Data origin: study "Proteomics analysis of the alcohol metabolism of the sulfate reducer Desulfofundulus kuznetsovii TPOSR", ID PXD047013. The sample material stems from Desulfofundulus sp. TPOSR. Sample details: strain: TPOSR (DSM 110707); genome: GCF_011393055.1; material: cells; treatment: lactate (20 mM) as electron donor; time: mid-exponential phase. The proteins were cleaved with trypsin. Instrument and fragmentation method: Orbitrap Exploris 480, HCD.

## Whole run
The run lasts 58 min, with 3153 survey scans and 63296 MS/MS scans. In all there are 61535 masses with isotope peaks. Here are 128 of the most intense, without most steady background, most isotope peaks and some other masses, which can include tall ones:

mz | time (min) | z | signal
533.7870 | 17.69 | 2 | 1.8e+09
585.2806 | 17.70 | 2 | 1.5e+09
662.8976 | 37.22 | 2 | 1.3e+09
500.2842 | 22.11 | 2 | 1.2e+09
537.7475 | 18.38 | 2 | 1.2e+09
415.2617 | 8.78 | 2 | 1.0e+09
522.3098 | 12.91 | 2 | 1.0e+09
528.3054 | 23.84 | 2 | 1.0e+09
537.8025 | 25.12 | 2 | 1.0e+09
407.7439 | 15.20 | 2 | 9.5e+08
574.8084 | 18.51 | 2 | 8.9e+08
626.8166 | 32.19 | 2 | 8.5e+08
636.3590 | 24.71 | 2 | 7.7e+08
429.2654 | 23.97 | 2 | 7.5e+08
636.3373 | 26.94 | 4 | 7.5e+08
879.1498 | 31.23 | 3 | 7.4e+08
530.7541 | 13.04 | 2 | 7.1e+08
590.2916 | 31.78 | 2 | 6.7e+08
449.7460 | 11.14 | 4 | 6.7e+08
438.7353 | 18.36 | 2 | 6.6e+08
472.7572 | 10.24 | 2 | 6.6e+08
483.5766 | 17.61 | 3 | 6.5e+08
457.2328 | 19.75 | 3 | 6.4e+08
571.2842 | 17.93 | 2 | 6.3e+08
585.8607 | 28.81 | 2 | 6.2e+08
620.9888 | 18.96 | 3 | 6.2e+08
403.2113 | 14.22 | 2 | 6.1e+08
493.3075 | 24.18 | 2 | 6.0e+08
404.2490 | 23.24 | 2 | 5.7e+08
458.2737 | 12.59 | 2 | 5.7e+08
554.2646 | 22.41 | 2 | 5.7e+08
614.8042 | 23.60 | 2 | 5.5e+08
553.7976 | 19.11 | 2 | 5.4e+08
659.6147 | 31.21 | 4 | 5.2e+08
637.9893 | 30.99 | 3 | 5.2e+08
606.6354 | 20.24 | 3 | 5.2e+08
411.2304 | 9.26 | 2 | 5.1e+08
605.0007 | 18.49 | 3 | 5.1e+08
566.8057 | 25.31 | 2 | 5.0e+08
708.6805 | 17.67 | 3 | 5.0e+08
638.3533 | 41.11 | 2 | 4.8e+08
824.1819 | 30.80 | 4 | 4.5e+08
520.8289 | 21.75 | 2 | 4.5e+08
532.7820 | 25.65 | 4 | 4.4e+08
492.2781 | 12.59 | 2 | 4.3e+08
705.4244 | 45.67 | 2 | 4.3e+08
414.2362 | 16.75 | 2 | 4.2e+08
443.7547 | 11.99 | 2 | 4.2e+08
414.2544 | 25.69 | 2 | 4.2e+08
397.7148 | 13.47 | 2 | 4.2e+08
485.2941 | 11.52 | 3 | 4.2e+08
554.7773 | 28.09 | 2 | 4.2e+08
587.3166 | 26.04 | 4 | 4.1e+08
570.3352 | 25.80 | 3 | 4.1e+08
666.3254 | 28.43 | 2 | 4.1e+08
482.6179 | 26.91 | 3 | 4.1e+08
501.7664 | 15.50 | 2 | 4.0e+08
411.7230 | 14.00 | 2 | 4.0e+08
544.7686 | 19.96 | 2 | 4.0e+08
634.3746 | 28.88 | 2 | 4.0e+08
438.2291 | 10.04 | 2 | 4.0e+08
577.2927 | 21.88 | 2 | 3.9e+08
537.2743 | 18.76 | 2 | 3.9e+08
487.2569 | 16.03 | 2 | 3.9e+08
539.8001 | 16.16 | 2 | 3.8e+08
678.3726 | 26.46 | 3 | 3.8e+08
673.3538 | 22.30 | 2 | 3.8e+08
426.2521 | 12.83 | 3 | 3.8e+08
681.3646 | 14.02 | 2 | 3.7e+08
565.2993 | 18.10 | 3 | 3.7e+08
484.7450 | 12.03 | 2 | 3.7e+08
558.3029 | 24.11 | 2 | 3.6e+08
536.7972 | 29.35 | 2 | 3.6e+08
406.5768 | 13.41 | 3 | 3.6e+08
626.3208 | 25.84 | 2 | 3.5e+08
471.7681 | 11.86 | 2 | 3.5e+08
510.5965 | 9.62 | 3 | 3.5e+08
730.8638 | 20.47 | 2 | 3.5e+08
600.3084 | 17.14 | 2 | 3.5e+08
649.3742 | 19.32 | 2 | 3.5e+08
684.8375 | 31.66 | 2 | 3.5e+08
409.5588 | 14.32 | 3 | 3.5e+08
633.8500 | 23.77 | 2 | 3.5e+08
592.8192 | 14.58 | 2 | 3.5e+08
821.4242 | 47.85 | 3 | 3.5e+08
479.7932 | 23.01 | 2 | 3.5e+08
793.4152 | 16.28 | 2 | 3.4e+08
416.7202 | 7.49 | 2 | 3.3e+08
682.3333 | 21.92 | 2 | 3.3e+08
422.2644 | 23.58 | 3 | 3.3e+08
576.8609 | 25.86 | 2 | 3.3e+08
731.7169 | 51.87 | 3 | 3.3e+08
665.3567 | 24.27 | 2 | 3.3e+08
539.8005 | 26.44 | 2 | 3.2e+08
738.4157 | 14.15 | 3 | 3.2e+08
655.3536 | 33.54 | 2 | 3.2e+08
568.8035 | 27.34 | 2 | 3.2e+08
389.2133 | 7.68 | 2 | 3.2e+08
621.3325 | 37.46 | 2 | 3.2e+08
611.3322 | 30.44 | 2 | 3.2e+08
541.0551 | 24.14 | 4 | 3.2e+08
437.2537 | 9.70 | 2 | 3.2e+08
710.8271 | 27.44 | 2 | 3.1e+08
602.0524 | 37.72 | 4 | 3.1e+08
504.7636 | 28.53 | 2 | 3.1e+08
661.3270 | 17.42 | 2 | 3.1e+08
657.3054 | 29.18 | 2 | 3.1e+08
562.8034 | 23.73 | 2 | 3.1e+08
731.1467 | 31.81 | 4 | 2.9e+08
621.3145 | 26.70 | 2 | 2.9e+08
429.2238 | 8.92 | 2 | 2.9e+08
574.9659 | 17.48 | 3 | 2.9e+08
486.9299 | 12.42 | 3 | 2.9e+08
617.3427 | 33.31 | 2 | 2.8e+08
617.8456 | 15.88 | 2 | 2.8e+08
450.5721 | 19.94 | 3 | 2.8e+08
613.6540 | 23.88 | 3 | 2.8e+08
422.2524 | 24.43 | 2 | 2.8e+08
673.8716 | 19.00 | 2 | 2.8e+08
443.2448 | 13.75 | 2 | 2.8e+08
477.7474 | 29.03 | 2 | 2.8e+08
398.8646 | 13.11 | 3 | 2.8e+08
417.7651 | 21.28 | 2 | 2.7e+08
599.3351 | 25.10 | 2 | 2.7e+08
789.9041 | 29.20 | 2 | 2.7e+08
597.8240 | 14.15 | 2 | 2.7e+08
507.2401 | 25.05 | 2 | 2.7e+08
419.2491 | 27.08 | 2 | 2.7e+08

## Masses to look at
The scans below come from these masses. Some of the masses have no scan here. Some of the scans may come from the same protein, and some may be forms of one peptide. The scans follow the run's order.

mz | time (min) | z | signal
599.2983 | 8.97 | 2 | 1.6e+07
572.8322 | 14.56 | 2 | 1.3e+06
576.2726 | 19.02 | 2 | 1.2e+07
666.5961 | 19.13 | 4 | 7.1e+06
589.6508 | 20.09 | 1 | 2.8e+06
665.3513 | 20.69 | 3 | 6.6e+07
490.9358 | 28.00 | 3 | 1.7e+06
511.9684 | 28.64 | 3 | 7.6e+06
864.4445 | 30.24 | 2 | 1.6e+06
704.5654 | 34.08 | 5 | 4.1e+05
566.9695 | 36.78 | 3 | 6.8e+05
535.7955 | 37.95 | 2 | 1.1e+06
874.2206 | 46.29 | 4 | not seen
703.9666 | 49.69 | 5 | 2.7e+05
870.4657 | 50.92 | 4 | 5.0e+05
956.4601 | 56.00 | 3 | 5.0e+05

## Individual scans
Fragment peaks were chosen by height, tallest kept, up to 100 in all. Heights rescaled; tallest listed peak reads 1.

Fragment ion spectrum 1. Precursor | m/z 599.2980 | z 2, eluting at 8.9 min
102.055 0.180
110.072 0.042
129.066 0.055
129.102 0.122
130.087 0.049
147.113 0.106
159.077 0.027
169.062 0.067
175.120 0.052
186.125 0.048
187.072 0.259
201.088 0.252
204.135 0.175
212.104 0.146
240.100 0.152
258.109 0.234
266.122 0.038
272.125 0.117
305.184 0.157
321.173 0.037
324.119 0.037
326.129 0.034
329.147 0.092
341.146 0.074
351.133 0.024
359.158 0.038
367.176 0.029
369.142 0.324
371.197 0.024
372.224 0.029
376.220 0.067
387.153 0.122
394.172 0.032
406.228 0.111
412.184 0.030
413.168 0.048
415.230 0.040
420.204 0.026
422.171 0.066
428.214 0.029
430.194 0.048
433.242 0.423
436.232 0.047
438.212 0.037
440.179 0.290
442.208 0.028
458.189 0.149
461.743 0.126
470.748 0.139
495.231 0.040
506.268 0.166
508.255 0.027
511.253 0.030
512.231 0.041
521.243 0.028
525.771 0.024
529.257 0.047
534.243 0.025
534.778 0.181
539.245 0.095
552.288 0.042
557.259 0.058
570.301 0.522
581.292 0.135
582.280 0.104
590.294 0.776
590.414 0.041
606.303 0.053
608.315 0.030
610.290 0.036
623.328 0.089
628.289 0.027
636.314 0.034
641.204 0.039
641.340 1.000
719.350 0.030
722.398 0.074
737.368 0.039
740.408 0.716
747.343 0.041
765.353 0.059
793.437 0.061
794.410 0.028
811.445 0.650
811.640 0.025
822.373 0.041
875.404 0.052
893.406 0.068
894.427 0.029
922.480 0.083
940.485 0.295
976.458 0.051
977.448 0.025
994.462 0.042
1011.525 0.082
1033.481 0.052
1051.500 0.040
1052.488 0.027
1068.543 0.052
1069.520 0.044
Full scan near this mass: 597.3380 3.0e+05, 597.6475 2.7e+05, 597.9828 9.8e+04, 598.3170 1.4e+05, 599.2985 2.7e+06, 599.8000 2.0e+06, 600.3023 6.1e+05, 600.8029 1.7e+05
What each peak is:
y1: 147.113
y2: 204.135
y3: 305.184
y4: 376.220
y5: 433.242
y6: 570.301
y7: 641.340
y7 2+: 321.173
y8: 740.408
y9: 811.445
y9 2+: 406.228
y10: 940.485
y10 2+: 470.748
y11: 1011.525
y11 2+: 506.268
y12: 1068.543
y12 2+: 534.778
b2: 187.072
b3: 258.109
b4: 387.153
b5: 458.189
b6: 557.259
b8: 765.353
b9: 822.373
b10: 893.406
b11: 994.462
y1-H2O: 129.102
y1-NH3: 130.087
y2-H2O: 186.125
y5-H2O: 415.230
y6-H2O: 552.288
y7-H2O: 623.328
y8-H2O: 722.398
y9-H2O: 793.437
y10-H2O: 922.480
y10-H2O 2+: 461.743
y12-H2O 2+: 525.771
b2-H2O: 169.062
b3-H2O: 240.100
b4-H2O: 369.142
b5-H2O: 440.179
b6-H2O: 539.245
b7-H2O: 610.290
b8-H2O: 747.343
b10-H2O: 875.404
b11-H2O: 976.458
b12-H2O: 1033.481
a1: 102.055
a2: 159.077
a4: 359.158
a5: 430.194
precursor-H2O 2+: 590.294
internal-GA: 129.066
internal-AE: 201.088
internal-AEA: 272.125
internal-GAEA: 329.147
internal-HGAT: 367.176
imm H: 110.072
Best match: EGAEAVAHGATGK (prob. 99%)
From: Argininosuccinate synthase (argG, A0A1M6J1U4, Desulfofundulus thermosubterraneus)

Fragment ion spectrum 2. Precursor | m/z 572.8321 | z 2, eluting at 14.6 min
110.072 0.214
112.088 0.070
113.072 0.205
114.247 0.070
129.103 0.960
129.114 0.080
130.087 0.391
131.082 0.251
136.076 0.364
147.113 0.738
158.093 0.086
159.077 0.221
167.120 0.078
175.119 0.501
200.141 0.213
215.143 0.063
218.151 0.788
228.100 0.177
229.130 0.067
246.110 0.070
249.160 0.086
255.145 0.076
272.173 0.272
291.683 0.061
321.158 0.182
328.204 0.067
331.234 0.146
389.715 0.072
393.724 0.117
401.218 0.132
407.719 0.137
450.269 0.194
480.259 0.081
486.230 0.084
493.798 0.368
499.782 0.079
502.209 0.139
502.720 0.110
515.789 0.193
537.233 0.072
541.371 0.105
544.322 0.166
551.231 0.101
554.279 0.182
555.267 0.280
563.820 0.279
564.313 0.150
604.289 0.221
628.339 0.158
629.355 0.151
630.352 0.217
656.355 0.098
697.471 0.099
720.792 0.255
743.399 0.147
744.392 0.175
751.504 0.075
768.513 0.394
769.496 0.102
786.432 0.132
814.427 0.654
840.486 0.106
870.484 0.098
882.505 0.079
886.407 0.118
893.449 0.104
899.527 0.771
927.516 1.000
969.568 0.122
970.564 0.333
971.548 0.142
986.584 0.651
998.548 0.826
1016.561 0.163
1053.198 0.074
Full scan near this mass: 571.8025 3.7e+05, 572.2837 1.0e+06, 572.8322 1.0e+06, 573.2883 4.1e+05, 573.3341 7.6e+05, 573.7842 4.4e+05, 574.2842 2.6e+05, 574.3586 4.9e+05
What each peak is:
y1: 147.113
y2: 218.151
y3: 331.234
y5: 541.371
y6: 697.471
y7: 768.513
y9: 986.584
y9 2+: 493.798
y10 2+: 544.322
b2: 159.077
b3: 246.110
b6: 604.289
b8: 814.427
b8 2+: 407.719
b9: 927.516
b10: 998.548
b10 2+: 499.782
y1-H2O: 129.103
y1-NH3: 130.087
y2-H2O: 200.141
y9-NH3: 969.568
b3-H2O: 228.100
a2: 131.082
a8: 786.432
precursor-H2O 2+: 563.820
precursor-NH3 2+: 564.313
imm R-NH3: 112.088
imm R: 129.114
Best match: GTSMARPLIAK (prob. 99%)
From: Argininosuccinate synthase (argG, A0A1M6J1U4, Desulfofundulus thermosubterraneus)

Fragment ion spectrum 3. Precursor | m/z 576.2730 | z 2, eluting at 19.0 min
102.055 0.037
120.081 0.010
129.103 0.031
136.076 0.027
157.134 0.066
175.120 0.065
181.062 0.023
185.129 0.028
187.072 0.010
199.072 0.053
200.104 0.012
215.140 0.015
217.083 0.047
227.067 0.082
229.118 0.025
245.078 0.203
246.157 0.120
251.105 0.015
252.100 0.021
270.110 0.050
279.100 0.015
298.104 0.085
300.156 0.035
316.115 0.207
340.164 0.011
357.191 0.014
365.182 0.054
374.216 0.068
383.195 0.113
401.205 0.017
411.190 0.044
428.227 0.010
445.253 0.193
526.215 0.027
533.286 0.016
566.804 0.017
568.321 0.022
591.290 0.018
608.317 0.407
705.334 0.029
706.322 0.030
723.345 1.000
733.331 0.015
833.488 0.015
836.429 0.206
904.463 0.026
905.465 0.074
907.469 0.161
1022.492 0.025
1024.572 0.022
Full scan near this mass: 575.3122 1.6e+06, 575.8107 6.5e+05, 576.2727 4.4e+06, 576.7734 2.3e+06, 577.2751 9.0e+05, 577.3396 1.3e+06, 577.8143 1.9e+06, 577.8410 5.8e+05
What each peak is:
y1: 175.120
y2: 246.157
y3: 374.216
y4: 445.253
y5: 608.317
y6: 723.345
y7: 836.429
y8: 907.469
y9: 1022.492
b2: 245.078
b3: 316.115
y3-NH3: 357.191
y4-NH3: 428.227
y5-NH3: 591.290
y6-H2O: 705.334
y6-NH3: 706.322
b2-H2O: 227.067
b3-H2O: 298.104
b4-H2O: 411.190
b5-H2O: 526.215
a1: 102.055
a2: 217.083
internal-AI-CO: 157.134
internal-AI: 185.129
internal-DA: 187.072
internal-AQ: 200.104
internal-ID: 229.118
internal-DY-CO: 251.105
internal-DY: 279.100
internal-DAI: 300.156
imm Y: 136.076
Best match: EDAIDYAQAR (prob. 99%)
From: Argininosuccinate synthase (argG, A0A1M6J1U4, Desulfofundulus thermosubterraneus)

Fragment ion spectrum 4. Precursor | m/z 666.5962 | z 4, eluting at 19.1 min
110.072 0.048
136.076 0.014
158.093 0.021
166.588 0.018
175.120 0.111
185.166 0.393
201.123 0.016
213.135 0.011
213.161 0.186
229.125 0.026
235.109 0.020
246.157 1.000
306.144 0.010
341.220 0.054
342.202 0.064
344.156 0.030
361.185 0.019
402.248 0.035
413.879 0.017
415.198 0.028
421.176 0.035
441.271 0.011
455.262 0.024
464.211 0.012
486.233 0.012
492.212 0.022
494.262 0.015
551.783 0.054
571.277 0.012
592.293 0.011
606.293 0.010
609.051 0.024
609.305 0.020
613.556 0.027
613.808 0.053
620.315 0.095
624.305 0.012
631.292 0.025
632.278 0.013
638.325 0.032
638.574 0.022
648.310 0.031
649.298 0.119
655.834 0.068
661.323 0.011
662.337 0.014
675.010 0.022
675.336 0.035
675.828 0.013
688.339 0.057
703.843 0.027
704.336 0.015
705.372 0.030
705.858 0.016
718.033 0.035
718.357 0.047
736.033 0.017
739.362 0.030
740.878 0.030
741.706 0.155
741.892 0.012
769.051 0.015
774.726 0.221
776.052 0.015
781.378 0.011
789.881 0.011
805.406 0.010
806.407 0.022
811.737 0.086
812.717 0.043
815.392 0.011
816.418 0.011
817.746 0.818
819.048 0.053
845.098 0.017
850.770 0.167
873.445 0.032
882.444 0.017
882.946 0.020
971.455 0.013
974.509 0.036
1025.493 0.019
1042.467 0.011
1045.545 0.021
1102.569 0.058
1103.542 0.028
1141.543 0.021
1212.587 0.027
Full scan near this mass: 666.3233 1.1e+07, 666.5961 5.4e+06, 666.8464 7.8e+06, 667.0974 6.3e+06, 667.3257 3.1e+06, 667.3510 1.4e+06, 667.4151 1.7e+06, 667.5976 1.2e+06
What each peak is:
y1: 175.120
y3: 402.248
y6: 688.339
y7: 816.418
y8: 873.445
y9: 974.509
y10: 1045.545
y11: 1102.569
y11 2+: 551.783
y12 2+: 620.315
y12 3+: 413.879
y13 2+: 655.834
y14 2+: 705.372
y15 2+: 740.878
y15 3+: 494.262
y16 2+: 805.406
y20 3+: 675.010
y21 3+: 718.033
y22 3+: 741.706
y23 3+: 774.726
y24 3+: 817.746
y24 4+: 613.556
y25 3+: 850.770
y25 4+: 638.325
b2: 213.161
b3: 342.202
b4: 441.271
b11 2+: 592.293
y1-NH3: 158.093
y22-NH3 2+: 1103.542
a2: 185.166
precursor-NH3 4+: 662.337
internal-ERE: 415.198
internal-AERE: 486.233
imm H: 110.072
y24 4+ isotope: 613.808
y25 4+ isotope: 638.574
Best match: LVEVAEREGAEAVAHGATGKGNDQVR (prob. 99%)
From: Argininosuccinate synthase (argG, A0A1M6J1U4, Desulfofundulus thermosubterraneus)

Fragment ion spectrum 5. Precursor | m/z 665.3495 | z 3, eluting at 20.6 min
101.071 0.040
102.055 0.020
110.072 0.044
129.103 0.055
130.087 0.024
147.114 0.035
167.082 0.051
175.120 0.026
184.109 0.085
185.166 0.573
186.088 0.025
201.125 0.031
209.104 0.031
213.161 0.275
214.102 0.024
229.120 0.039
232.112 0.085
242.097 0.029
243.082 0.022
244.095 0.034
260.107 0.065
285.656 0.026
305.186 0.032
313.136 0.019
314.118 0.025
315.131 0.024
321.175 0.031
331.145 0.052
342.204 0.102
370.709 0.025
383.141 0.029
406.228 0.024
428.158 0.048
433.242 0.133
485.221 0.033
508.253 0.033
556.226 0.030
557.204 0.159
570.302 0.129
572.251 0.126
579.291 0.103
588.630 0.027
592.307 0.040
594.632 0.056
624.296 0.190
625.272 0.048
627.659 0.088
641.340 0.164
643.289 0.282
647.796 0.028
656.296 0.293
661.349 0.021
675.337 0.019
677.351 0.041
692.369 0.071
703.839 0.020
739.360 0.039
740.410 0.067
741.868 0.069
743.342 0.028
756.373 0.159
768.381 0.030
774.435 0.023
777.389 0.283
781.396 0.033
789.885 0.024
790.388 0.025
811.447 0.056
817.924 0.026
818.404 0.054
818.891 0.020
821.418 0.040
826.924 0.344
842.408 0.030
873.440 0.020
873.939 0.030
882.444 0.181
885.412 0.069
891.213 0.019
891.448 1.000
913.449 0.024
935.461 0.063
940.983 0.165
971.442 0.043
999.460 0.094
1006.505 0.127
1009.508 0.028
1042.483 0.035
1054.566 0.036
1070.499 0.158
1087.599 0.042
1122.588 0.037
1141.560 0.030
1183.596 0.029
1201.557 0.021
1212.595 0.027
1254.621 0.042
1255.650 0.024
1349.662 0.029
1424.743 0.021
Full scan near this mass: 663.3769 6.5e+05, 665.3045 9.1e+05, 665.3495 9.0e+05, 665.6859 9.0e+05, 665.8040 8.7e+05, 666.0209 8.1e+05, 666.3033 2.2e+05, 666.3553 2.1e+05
Relative to scan 4, the neutral mass is about 669.33 Da lighter. Shared peaks include scan 4's b2, b3 and b11 2+. Moved by the same mass, divided by the ion's charge: that scan's y9 to 305.186 (y3 here), y11 to 433.242 (y5 here), y12 2+ to 285.656 (y6 2+ here), y13 2+ to 321.175 (y7 2+ here), y14 2+ to 370.709 (y8 2+ here).
What each peak is:
y1: 147.114
y3: 305.186
y5: 433.242
y6: 570.302
y6 2+: 285.656
y7 2+: 321.175
y8: 740.410
y8 2+: 370.709
y9: 811.447
y9 2+: 406.228
y15 2+: 741.868
y16 2+: 777.389
y17 2+: 826.924
y18 2+: 891.448
y18 3+: 594.632
y19 2+: 940.983
y19 3+: 627.659
b2: 213.161
b3: 342.204
b10: 1054.566
b11: 1183.596
b11 2+: 592.307
b12: 1254.621
b13 2+: 677.351
b14: 1424.743
b15 2+: 781.396
y1-H2O: 129.103
y1-NH3: 130.087
y16-H2O 2+: 768.381
y17-H2O 2+: 817.924
y17-NH3 2+: 818.404
y18-H2O 2+: 882.444
a2: 185.166
internal-VE-CO: 201.125
internal-AH: 209.104
internal-VE: 229.120
imm E: 102.055
imm H: 110.072
Best match: LVEVAEREGAEAVAHGATGK (prob. 99%)
From: Argininosuccinate synthase (argG, A0A1M6J1U4, Desulfofundulus thermosubterraneus)
Looks chimeric with: QMANEIASYM[Oxidation]R, 2+, precursor 665.30. Ions: y1 175.120, b2 260.107, b3 331.145, y3 485.221, y4 572.251, y5 643.289, y6 756.373, y7 885.412, y8 999.460, y9 1070.499

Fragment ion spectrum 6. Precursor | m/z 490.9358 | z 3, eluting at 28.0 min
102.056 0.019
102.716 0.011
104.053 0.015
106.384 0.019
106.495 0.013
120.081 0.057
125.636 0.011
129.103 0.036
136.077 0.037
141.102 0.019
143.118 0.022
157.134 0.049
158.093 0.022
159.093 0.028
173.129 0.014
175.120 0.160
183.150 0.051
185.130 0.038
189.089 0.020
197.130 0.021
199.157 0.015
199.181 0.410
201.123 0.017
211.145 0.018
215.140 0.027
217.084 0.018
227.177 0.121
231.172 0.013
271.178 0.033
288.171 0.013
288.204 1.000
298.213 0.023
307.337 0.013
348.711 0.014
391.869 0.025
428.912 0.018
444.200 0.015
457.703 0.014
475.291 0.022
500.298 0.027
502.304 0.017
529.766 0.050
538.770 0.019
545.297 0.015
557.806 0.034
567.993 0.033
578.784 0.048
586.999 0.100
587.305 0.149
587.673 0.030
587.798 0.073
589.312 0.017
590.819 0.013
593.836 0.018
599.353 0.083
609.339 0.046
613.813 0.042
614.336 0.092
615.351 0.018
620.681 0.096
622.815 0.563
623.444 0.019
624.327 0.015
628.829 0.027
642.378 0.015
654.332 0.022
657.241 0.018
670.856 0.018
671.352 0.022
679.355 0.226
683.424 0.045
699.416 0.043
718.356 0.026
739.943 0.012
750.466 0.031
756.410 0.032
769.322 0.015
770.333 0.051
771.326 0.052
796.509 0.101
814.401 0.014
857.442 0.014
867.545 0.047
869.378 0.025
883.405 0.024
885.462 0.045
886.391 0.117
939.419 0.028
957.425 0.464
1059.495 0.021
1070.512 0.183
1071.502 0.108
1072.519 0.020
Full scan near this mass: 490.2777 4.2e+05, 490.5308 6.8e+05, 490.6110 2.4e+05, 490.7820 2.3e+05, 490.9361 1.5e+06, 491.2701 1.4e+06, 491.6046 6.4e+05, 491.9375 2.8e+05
What each peak is:
y1: 175.120
y2: 288.204
y4: 589.312
y5: 718.356
y7 2+: 538.770
y8 3+: 391.869
y9 2+: 622.815
y10 2+: 679.355
b2: 227.177
b3: 298.213
y1-NH3: 158.093
y2-NH3: 271.178
y7-H2O 2+: 529.766
y8-NH3 2+: 578.784
y9-H2O 2+: 613.813
a2: 199.181
internal-IA-CO: 157.134
internal-IA: 185.130
internal-PW[Oxidation]REWD: 886.391
imm E: 102.056
imm W: 159.093
Best match: IIAPW[Oxidation]REWDIR (prob. 75%)
From: Argininosuccinate synthase (argG, A0A1M6J1U4, Desulfofundulus thermosubterraneus) (or a close relative), if the peptide is right

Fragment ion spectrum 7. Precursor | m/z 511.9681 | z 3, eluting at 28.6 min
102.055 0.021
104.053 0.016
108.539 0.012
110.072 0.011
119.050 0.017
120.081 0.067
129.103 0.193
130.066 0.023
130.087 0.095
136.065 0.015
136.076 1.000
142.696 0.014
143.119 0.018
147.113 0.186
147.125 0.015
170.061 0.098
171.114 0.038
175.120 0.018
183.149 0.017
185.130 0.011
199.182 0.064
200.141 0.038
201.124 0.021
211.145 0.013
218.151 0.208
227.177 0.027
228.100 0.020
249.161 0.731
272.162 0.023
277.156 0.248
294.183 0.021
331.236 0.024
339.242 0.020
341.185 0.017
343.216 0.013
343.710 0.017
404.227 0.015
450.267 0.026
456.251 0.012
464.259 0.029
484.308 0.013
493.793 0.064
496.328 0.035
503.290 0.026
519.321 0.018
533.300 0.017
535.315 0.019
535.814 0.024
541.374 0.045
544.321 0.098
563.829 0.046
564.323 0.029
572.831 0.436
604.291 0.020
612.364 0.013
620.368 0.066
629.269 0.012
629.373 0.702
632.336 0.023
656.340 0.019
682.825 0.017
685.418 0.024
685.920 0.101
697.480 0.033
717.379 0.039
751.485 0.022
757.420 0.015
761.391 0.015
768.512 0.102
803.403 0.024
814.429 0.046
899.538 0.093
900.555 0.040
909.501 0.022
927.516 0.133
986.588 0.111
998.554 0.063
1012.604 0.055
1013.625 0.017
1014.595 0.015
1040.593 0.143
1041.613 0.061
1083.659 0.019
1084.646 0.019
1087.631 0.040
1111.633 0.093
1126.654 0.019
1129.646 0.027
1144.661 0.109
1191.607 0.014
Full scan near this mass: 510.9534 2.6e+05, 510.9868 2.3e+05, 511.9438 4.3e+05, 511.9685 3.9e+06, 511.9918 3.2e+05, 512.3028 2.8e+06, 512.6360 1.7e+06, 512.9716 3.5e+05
Against scan 2, the neutral mass is about 389.23 Da heavier. Recurring here: scan 2's y2, y3, y5, y6, y7, y9, y9 2+ and y10 2+.
What each peak is:
y1: 147.113
y2: 218.151
y3: 331.236
y5: 541.374
y6: 697.480
y7: 768.512
y9: 986.588
y9 2+: 493.793
y10: 1087.631
y10 2+: 544.321
y11: 1144.661
y11 2+: 572.831
y12 2+: 629.373
y13 2+: 685.920
b2: 277.156
y1-H2O: 129.103
y1-NH3: 130.087
y2-H2O: 200.141
y2-NH3: 201.124
y7-NH3: 751.485
y10-H2O 2+: 535.315
y10-NH3 2+: 535.814
y11-H2O: 1126.654
y11-H2O 2+: 563.829
y11-NH3 2+: 564.323
y12-H2O 2+: 620.368
a2: 249.161
internal-LG-CO: 143.119
internal-LG: 171.114
internal-PL-CO: 183.149
internal-IA: 185.130
internal-LL-CO: 199.182
internal-PL: 211.145
internal-LL: 227.177
internal-LGT: 272.162
imm M: 104.053
imm Y: 136.076
Best match: YLLGTSMARPLIAK (prob. 99%)
From: Argininosuccinate synthase (argG, A0A1M6J1U4, Desulfofundulus thermosubterraneus)

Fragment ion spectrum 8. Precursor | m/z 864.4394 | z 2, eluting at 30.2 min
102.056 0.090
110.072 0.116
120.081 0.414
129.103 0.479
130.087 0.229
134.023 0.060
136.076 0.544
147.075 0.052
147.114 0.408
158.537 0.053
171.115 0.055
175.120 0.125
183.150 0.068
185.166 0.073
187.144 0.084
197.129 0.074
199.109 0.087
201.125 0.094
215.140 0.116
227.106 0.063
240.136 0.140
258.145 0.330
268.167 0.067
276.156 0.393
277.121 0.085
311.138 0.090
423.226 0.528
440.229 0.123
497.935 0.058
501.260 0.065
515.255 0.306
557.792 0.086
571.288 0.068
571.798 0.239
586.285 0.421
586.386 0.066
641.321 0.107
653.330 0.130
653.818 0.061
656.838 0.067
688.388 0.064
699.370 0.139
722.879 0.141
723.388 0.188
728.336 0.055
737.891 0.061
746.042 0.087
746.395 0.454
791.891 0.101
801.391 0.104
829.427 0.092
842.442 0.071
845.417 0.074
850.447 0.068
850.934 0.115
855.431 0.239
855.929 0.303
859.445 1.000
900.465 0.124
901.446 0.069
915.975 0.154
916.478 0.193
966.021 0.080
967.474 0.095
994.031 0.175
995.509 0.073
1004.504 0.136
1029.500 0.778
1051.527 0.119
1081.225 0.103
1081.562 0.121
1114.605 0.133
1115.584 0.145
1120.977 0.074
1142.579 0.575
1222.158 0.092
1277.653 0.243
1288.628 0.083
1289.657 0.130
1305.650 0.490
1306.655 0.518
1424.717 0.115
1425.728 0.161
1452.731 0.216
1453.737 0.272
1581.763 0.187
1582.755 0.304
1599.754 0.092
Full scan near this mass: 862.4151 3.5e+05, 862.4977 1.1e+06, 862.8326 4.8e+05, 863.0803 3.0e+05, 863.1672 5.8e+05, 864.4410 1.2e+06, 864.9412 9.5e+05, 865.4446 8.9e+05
What each peak is:
y1: 147.114
y2: 276.156
y3: 423.226
y4: 586.285
y5: 699.370
y11 2+: 722.879
b4: 440.229
b7: 801.391
b8: 900.465
b9: 1029.500
b9 2+: 515.255
b10: 1142.579
b10 2+: 571.798
b11: 1305.650
b11 2+: 653.330
b12: 1452.731
b13: 1581.763
y1-H2O: 129.103
y1-NH3: 130.087
y2-H2O: 258.145
a11: 1277.653
a12: 1424.717
precursor-H2O 2+: 855.431
precursor-NH3 2+: 855.929
internal-PT-CO: 171.115
internal-PT: 199.109
internal-FE: 277.121
internal-YF: 311.138
imm E: 102.056
imm F: 120.081
imm Y: 136.076
b11 isotope: 1306.655
a12 isotope: 1425.728
b12 isotope: 1453.737
b13 isotope: 1582.755
Best match: APDRPTYVEIYFEK (prob. 99%)
From: Argininosuccinate synthase (argG, A0A1M6J1U4, Desulfofundulus thermosubterraneus)

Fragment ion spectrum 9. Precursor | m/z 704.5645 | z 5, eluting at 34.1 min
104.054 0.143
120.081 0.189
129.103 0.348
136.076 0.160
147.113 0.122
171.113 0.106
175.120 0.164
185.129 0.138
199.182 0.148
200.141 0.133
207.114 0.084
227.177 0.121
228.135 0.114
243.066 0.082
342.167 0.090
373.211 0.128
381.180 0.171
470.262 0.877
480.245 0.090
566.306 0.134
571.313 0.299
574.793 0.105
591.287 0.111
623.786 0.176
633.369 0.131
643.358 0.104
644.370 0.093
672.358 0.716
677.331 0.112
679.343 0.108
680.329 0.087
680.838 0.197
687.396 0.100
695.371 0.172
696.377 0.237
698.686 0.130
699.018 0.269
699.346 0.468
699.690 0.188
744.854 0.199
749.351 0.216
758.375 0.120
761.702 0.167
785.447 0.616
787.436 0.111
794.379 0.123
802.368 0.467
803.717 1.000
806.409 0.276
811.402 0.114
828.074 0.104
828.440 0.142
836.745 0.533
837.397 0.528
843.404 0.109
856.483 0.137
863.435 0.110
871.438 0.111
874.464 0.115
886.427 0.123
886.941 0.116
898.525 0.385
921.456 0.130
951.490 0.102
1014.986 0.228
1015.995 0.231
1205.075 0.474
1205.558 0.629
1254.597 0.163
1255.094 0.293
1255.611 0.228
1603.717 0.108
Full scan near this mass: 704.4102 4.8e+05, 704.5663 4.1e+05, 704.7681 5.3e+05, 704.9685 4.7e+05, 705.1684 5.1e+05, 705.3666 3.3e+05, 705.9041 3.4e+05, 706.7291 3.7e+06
What each peak is:
y1: 147.113
y3: 373.211
y4: 470.262
y5: 571.313
y6: 672.358
y7: 785.447
y8: 898.525
b2: 228.135
b11 2+: 623.786
b12 2+: 680.329
b13 2+: 744.854
b14: 1603.717
b14 2+: 802.368
b16 2+: 886.427
b16 3+: 591.287
b18 2+: 1014.986
b22 2+: 1205.075
b22 3+: 803.717
b23 2+: 1254.597
b23 3+: 836.745
y1-H2O: 129.103
b7-NH3: 871.438
a2: 200.141
internal-LL-CO: 199.182
internal-LL: 227.177
internal-PPAD: 381.180
internal-PPADV: 480.245
b23 2+ isotope: 1255.094
Best match: NIWHLSHEGGDLEDPAKEPPADVLLLTTPPEK (prob. 90%)
From: Argininosuccinate synthase (argG, A0A1M6J1U4, Desulfofundulus thermosubterraneus)

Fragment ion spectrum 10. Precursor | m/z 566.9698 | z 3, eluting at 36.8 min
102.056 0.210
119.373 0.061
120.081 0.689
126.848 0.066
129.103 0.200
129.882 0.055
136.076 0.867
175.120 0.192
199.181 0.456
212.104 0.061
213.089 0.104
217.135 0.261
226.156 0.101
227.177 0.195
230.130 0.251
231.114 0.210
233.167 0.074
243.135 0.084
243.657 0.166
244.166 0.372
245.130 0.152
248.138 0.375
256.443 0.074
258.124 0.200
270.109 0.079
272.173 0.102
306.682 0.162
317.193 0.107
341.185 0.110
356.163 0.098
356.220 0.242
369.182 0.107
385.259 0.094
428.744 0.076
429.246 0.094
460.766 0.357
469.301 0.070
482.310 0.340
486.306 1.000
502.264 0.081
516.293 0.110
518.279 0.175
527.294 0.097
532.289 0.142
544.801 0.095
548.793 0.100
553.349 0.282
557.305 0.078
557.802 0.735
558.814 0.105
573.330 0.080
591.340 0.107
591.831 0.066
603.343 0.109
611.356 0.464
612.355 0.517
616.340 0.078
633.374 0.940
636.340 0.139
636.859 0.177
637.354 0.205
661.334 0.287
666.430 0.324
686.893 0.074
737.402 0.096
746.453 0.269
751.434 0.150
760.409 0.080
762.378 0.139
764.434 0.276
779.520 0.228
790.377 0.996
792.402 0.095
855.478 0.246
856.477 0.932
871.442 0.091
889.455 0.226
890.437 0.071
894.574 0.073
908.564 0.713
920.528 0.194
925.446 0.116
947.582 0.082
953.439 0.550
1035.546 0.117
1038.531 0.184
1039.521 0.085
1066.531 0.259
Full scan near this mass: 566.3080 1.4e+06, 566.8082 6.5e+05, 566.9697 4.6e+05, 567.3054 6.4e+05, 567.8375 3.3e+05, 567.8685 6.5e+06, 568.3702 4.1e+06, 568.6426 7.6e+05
What each peak is:
y1: 175.120
y4: 486.306
y4 2+: 243.657
y5: 633.374
y5 2+: 317.193
y6: 746.453
b4: 532.289
b5: 661.334
b6: 790.377
b7: 953.439
b8: 1066.531
a6: 762.378
a7: 925.446
a8: 1038.531
imm E: 102.056
imm F: 120.081
imm Y: 136.076
Best match: REFVEEYIFPTLR (prob. 99%)
From: Argininosuccinate synthase (argG, A0A1M6J1U4, Desulfofundulus thermosubterraneus)

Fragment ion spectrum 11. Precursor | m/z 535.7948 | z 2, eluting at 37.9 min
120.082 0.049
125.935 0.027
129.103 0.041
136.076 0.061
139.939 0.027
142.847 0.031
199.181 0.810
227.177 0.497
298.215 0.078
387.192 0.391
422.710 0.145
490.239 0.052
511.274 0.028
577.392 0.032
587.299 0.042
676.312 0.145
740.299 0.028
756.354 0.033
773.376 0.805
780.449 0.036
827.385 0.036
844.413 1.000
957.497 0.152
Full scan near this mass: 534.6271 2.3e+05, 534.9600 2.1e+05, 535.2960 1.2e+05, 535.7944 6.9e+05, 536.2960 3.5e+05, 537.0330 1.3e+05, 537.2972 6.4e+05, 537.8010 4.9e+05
What each peak is:
y3: 490.239
y5: 773.376
y5 2+: 387.192
y6: 844.413
y6 2+: 422.710
y7: 957.497
b2: 227.177
b3: 298.215
y5-NH3: 756.354
y6-NH3: 827.385
a2: 199.181
Best match: IIAPWREW (prob. 99%)
From: Argininosuccinate synthase (argG, A0A1M6J1U4, Desulfofundulus thermosubterraneus)

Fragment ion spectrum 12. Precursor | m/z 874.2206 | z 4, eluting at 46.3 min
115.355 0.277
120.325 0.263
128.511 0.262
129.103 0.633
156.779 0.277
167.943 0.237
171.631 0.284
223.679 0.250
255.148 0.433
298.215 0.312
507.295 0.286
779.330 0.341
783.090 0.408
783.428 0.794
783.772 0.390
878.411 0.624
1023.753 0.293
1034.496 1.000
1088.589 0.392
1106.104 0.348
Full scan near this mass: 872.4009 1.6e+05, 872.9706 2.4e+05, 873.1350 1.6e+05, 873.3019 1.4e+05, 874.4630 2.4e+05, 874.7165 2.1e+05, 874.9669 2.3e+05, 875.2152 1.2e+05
What each peak is:
y6: 779.330
y7: 878.411
y9: 1034.496
b22 2+: 1088.589
b24 3+: 783.090
b24 3+ isotope: 783.428
Best match: KVNGESLDPVALVEKLNALGGANGIGVVDM[Oxidation]VENR (prob. 60%)
From: Argininosuccinate synthase (argG, A0A1M6J1U4, Desulfofundulus thermosubterraneus), if the peptide is right

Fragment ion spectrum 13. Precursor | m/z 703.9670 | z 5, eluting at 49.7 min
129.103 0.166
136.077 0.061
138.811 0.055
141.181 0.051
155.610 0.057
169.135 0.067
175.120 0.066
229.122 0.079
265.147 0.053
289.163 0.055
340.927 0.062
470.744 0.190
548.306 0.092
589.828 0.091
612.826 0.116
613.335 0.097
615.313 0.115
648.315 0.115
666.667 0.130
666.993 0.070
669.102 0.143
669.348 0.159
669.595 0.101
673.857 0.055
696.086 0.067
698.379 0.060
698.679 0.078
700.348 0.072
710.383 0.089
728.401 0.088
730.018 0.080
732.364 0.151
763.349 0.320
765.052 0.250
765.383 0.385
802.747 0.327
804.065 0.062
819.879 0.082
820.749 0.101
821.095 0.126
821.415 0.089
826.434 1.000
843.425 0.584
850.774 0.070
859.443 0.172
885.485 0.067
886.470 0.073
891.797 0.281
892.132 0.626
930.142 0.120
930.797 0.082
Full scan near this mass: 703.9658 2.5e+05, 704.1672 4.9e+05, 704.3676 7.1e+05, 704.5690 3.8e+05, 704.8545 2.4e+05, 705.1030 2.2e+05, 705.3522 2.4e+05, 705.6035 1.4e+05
What each peak is:
y1: 175.120
y2: 289.163
y5: 648.315
y15 2+: 763.349
y16 2+: 819.879
y22 3+: 765.052
y23 3+: 802.747
y24 3+: 826.434
y25 3+: 859.443
y26 3+: 891.797
y27 3+: 930.142
b6: 615.313
b7: 728.401
b8: 843.425
b9 2+: 470.744
b7-H2O: 710.383
internal-LD: 229.122
y22 3+ isotope: 765.383
y26 3+ isotope: 892.132
Best match: KVNGESLDPVALVEKLNALGGANGIGVVDMVENR plus a calcium ion in place of two protons (+37.947 Da), site not determined (prob. 40%)
From: Argininosuccinate synthase (argG, A0A1M6J1U4, Desulfofundulus thermosubterraneus), if the peptide is right

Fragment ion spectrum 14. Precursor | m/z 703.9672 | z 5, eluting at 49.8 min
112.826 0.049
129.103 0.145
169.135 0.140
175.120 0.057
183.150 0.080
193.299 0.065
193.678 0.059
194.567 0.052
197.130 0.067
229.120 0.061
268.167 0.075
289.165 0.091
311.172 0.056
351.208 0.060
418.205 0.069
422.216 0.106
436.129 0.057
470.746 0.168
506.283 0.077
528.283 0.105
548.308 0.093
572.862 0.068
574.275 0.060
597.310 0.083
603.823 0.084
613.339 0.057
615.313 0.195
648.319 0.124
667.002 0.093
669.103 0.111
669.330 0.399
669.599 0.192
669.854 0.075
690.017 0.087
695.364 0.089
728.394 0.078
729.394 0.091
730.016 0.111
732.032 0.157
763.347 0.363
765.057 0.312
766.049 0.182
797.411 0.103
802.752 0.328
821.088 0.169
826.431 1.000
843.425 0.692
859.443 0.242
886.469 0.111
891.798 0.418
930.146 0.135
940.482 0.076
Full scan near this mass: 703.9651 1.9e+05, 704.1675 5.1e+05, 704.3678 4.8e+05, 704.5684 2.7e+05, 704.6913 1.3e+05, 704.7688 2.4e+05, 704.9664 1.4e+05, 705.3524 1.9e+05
What each peak is:
y1: 175.120
y2: 289.165
y3: 418.205
y5: 648.319
y6: 763.347
y21 3+: 732.032
y22 3+: 765.057
y23 3+: 802.752
y24 3+: 826.431
y25 3+: 859.443
y26 3+: 891.798
y27 3+: 930.146
b5: 528.283
b6: 615.313
b7: 728.394
b8: 843.425
b8 2+: 422.216
b9: 940.482
b9 2+: 470.746
b6-H2O: 597.310
b12-NH3 2+: 603.823
internal-PV-CO: 169.135
internal-PV: 197.130
internal-LD: 229.120
internal-PVA: 268.167
Best match: KVNGESLDPVALVEKLNALGGANGIGVVDMVENR with a calcium ion in place of two protons (+37.947 Da) (unlocalised) (prob. 40%)
From: Argininosuccinate synthase (argG, A0A1M6J1U4, Desulfofundulus thermosubterraneus), if the peptide is right

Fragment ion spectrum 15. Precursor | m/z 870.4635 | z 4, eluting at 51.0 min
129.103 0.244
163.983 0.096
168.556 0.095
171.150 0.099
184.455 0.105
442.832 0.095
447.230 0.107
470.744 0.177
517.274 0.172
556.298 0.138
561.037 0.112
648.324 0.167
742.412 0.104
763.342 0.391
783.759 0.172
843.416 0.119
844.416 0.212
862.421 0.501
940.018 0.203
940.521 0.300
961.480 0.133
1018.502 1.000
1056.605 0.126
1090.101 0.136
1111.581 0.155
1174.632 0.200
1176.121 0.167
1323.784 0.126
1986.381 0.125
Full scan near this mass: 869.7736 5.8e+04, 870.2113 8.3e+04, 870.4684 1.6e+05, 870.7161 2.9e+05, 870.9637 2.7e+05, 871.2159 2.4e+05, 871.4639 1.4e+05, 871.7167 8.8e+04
What each peak is:
y4: 517.274
y5: 648.324
y6: 763.342
y7: 862.421
y8: 961.480
y9: 1018.502
b8: 844.416
b11: 1111.581
b11 2+: 556.298
b18 2+: 940.018
b24 2+: 1174.632
y23-NH3 2+: 1176.121
b18 2+ isotope: 940.521
Best match: KVN[Deamidated]GESLDPVALVEKLNALGGANGIGVVDMVENR (prob. 75%)
From: Argininosuccinate synthase (argG, A0A1M6J1U4, Desulfofundulus thermosubterraneus), if the peptide is right

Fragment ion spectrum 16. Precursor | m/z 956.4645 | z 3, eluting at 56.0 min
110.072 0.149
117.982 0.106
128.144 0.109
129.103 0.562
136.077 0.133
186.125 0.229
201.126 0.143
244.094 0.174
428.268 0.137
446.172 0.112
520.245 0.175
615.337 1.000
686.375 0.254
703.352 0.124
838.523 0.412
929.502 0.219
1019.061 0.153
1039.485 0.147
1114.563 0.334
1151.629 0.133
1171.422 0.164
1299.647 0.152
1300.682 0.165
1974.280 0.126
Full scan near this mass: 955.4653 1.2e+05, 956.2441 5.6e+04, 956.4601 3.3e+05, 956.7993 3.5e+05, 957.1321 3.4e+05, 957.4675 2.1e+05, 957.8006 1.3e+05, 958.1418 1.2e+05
What each peak is:
y5: 615.337
y6: 686.375
y10: 1114.563
y12: 1299.647
b2: 244.094
b9: 1039.485
y1-H2O: 129.103
b4-H2O: 446.172
imm Y: 136.077
Best match: ENYGYEVIAMVADLGQGEELAPLEEK (prob. 60%)
From: Argininosuccinate synthase (argG, A0A1M6J1U4, Desulfofundulus thermosubterraneus), if the peptide is right

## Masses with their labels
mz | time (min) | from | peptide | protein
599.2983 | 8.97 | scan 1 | EGAEAVAHGATGK | argG
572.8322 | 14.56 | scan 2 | GTSMARPLIAK | argG
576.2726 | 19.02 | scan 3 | EDAIDYAQAR | argG
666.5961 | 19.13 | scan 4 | LVEVAEREGAEAVAHGATGKGNDQVR | argG
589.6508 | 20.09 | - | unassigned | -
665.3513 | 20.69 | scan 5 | LVEVAEREGAEAVAHGATGK | argG
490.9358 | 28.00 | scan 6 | IIAPW[Oxidation]REWDIR (uncertain) | argG (or a close relative), if the peptide is right
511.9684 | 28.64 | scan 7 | YLLGTSMARPLIAK | argG
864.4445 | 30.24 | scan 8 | APDRPTYVEIYFEK | argG
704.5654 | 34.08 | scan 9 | NIWHLSHEGGDLEDPAKEPPADVLLLTTPPEK | argG
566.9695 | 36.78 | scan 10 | REFVEEYIFPTLR | argG
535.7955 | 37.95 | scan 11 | IIAPWREW | argG
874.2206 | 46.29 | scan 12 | KVNGESLDPVALVEKLNALGGANGIGVVDM[Oxidation]VENR (uncertain) | argG, if the peptide is right
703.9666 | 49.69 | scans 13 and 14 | KVNGESLDPVALVEKLNALGGANGIGVVDMVENR and a calcium ion in place of two protons (+37.947 Da), position not fixed by the fragments (only a guess) | argG, if the peptide is right
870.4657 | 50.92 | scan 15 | KVN[Deamidated]GESLDPVALVEKLNALGGANGIGVVDMVENR (uncertain) | argG, if the peptide is right
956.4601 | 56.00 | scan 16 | ENYGYEVIAMVADLGQGEELAPLEEK (uncertain) | argG, if the peptide is right

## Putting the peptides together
- Scans 1, 2, 3, 4, 5, 7, 8, 9, 10 and 11: 10 peptides of Argininosuccinate synthase (argG, A0A1M6J1U4, Desulfofundulus thermosubterraneus). These scans cover residues 64-76, 85-98, 100-125, 139-146, 152-161 and 178-223 of its 403 residues. Scans 6, 12, 13, 14, 15 and 16 may belong here too.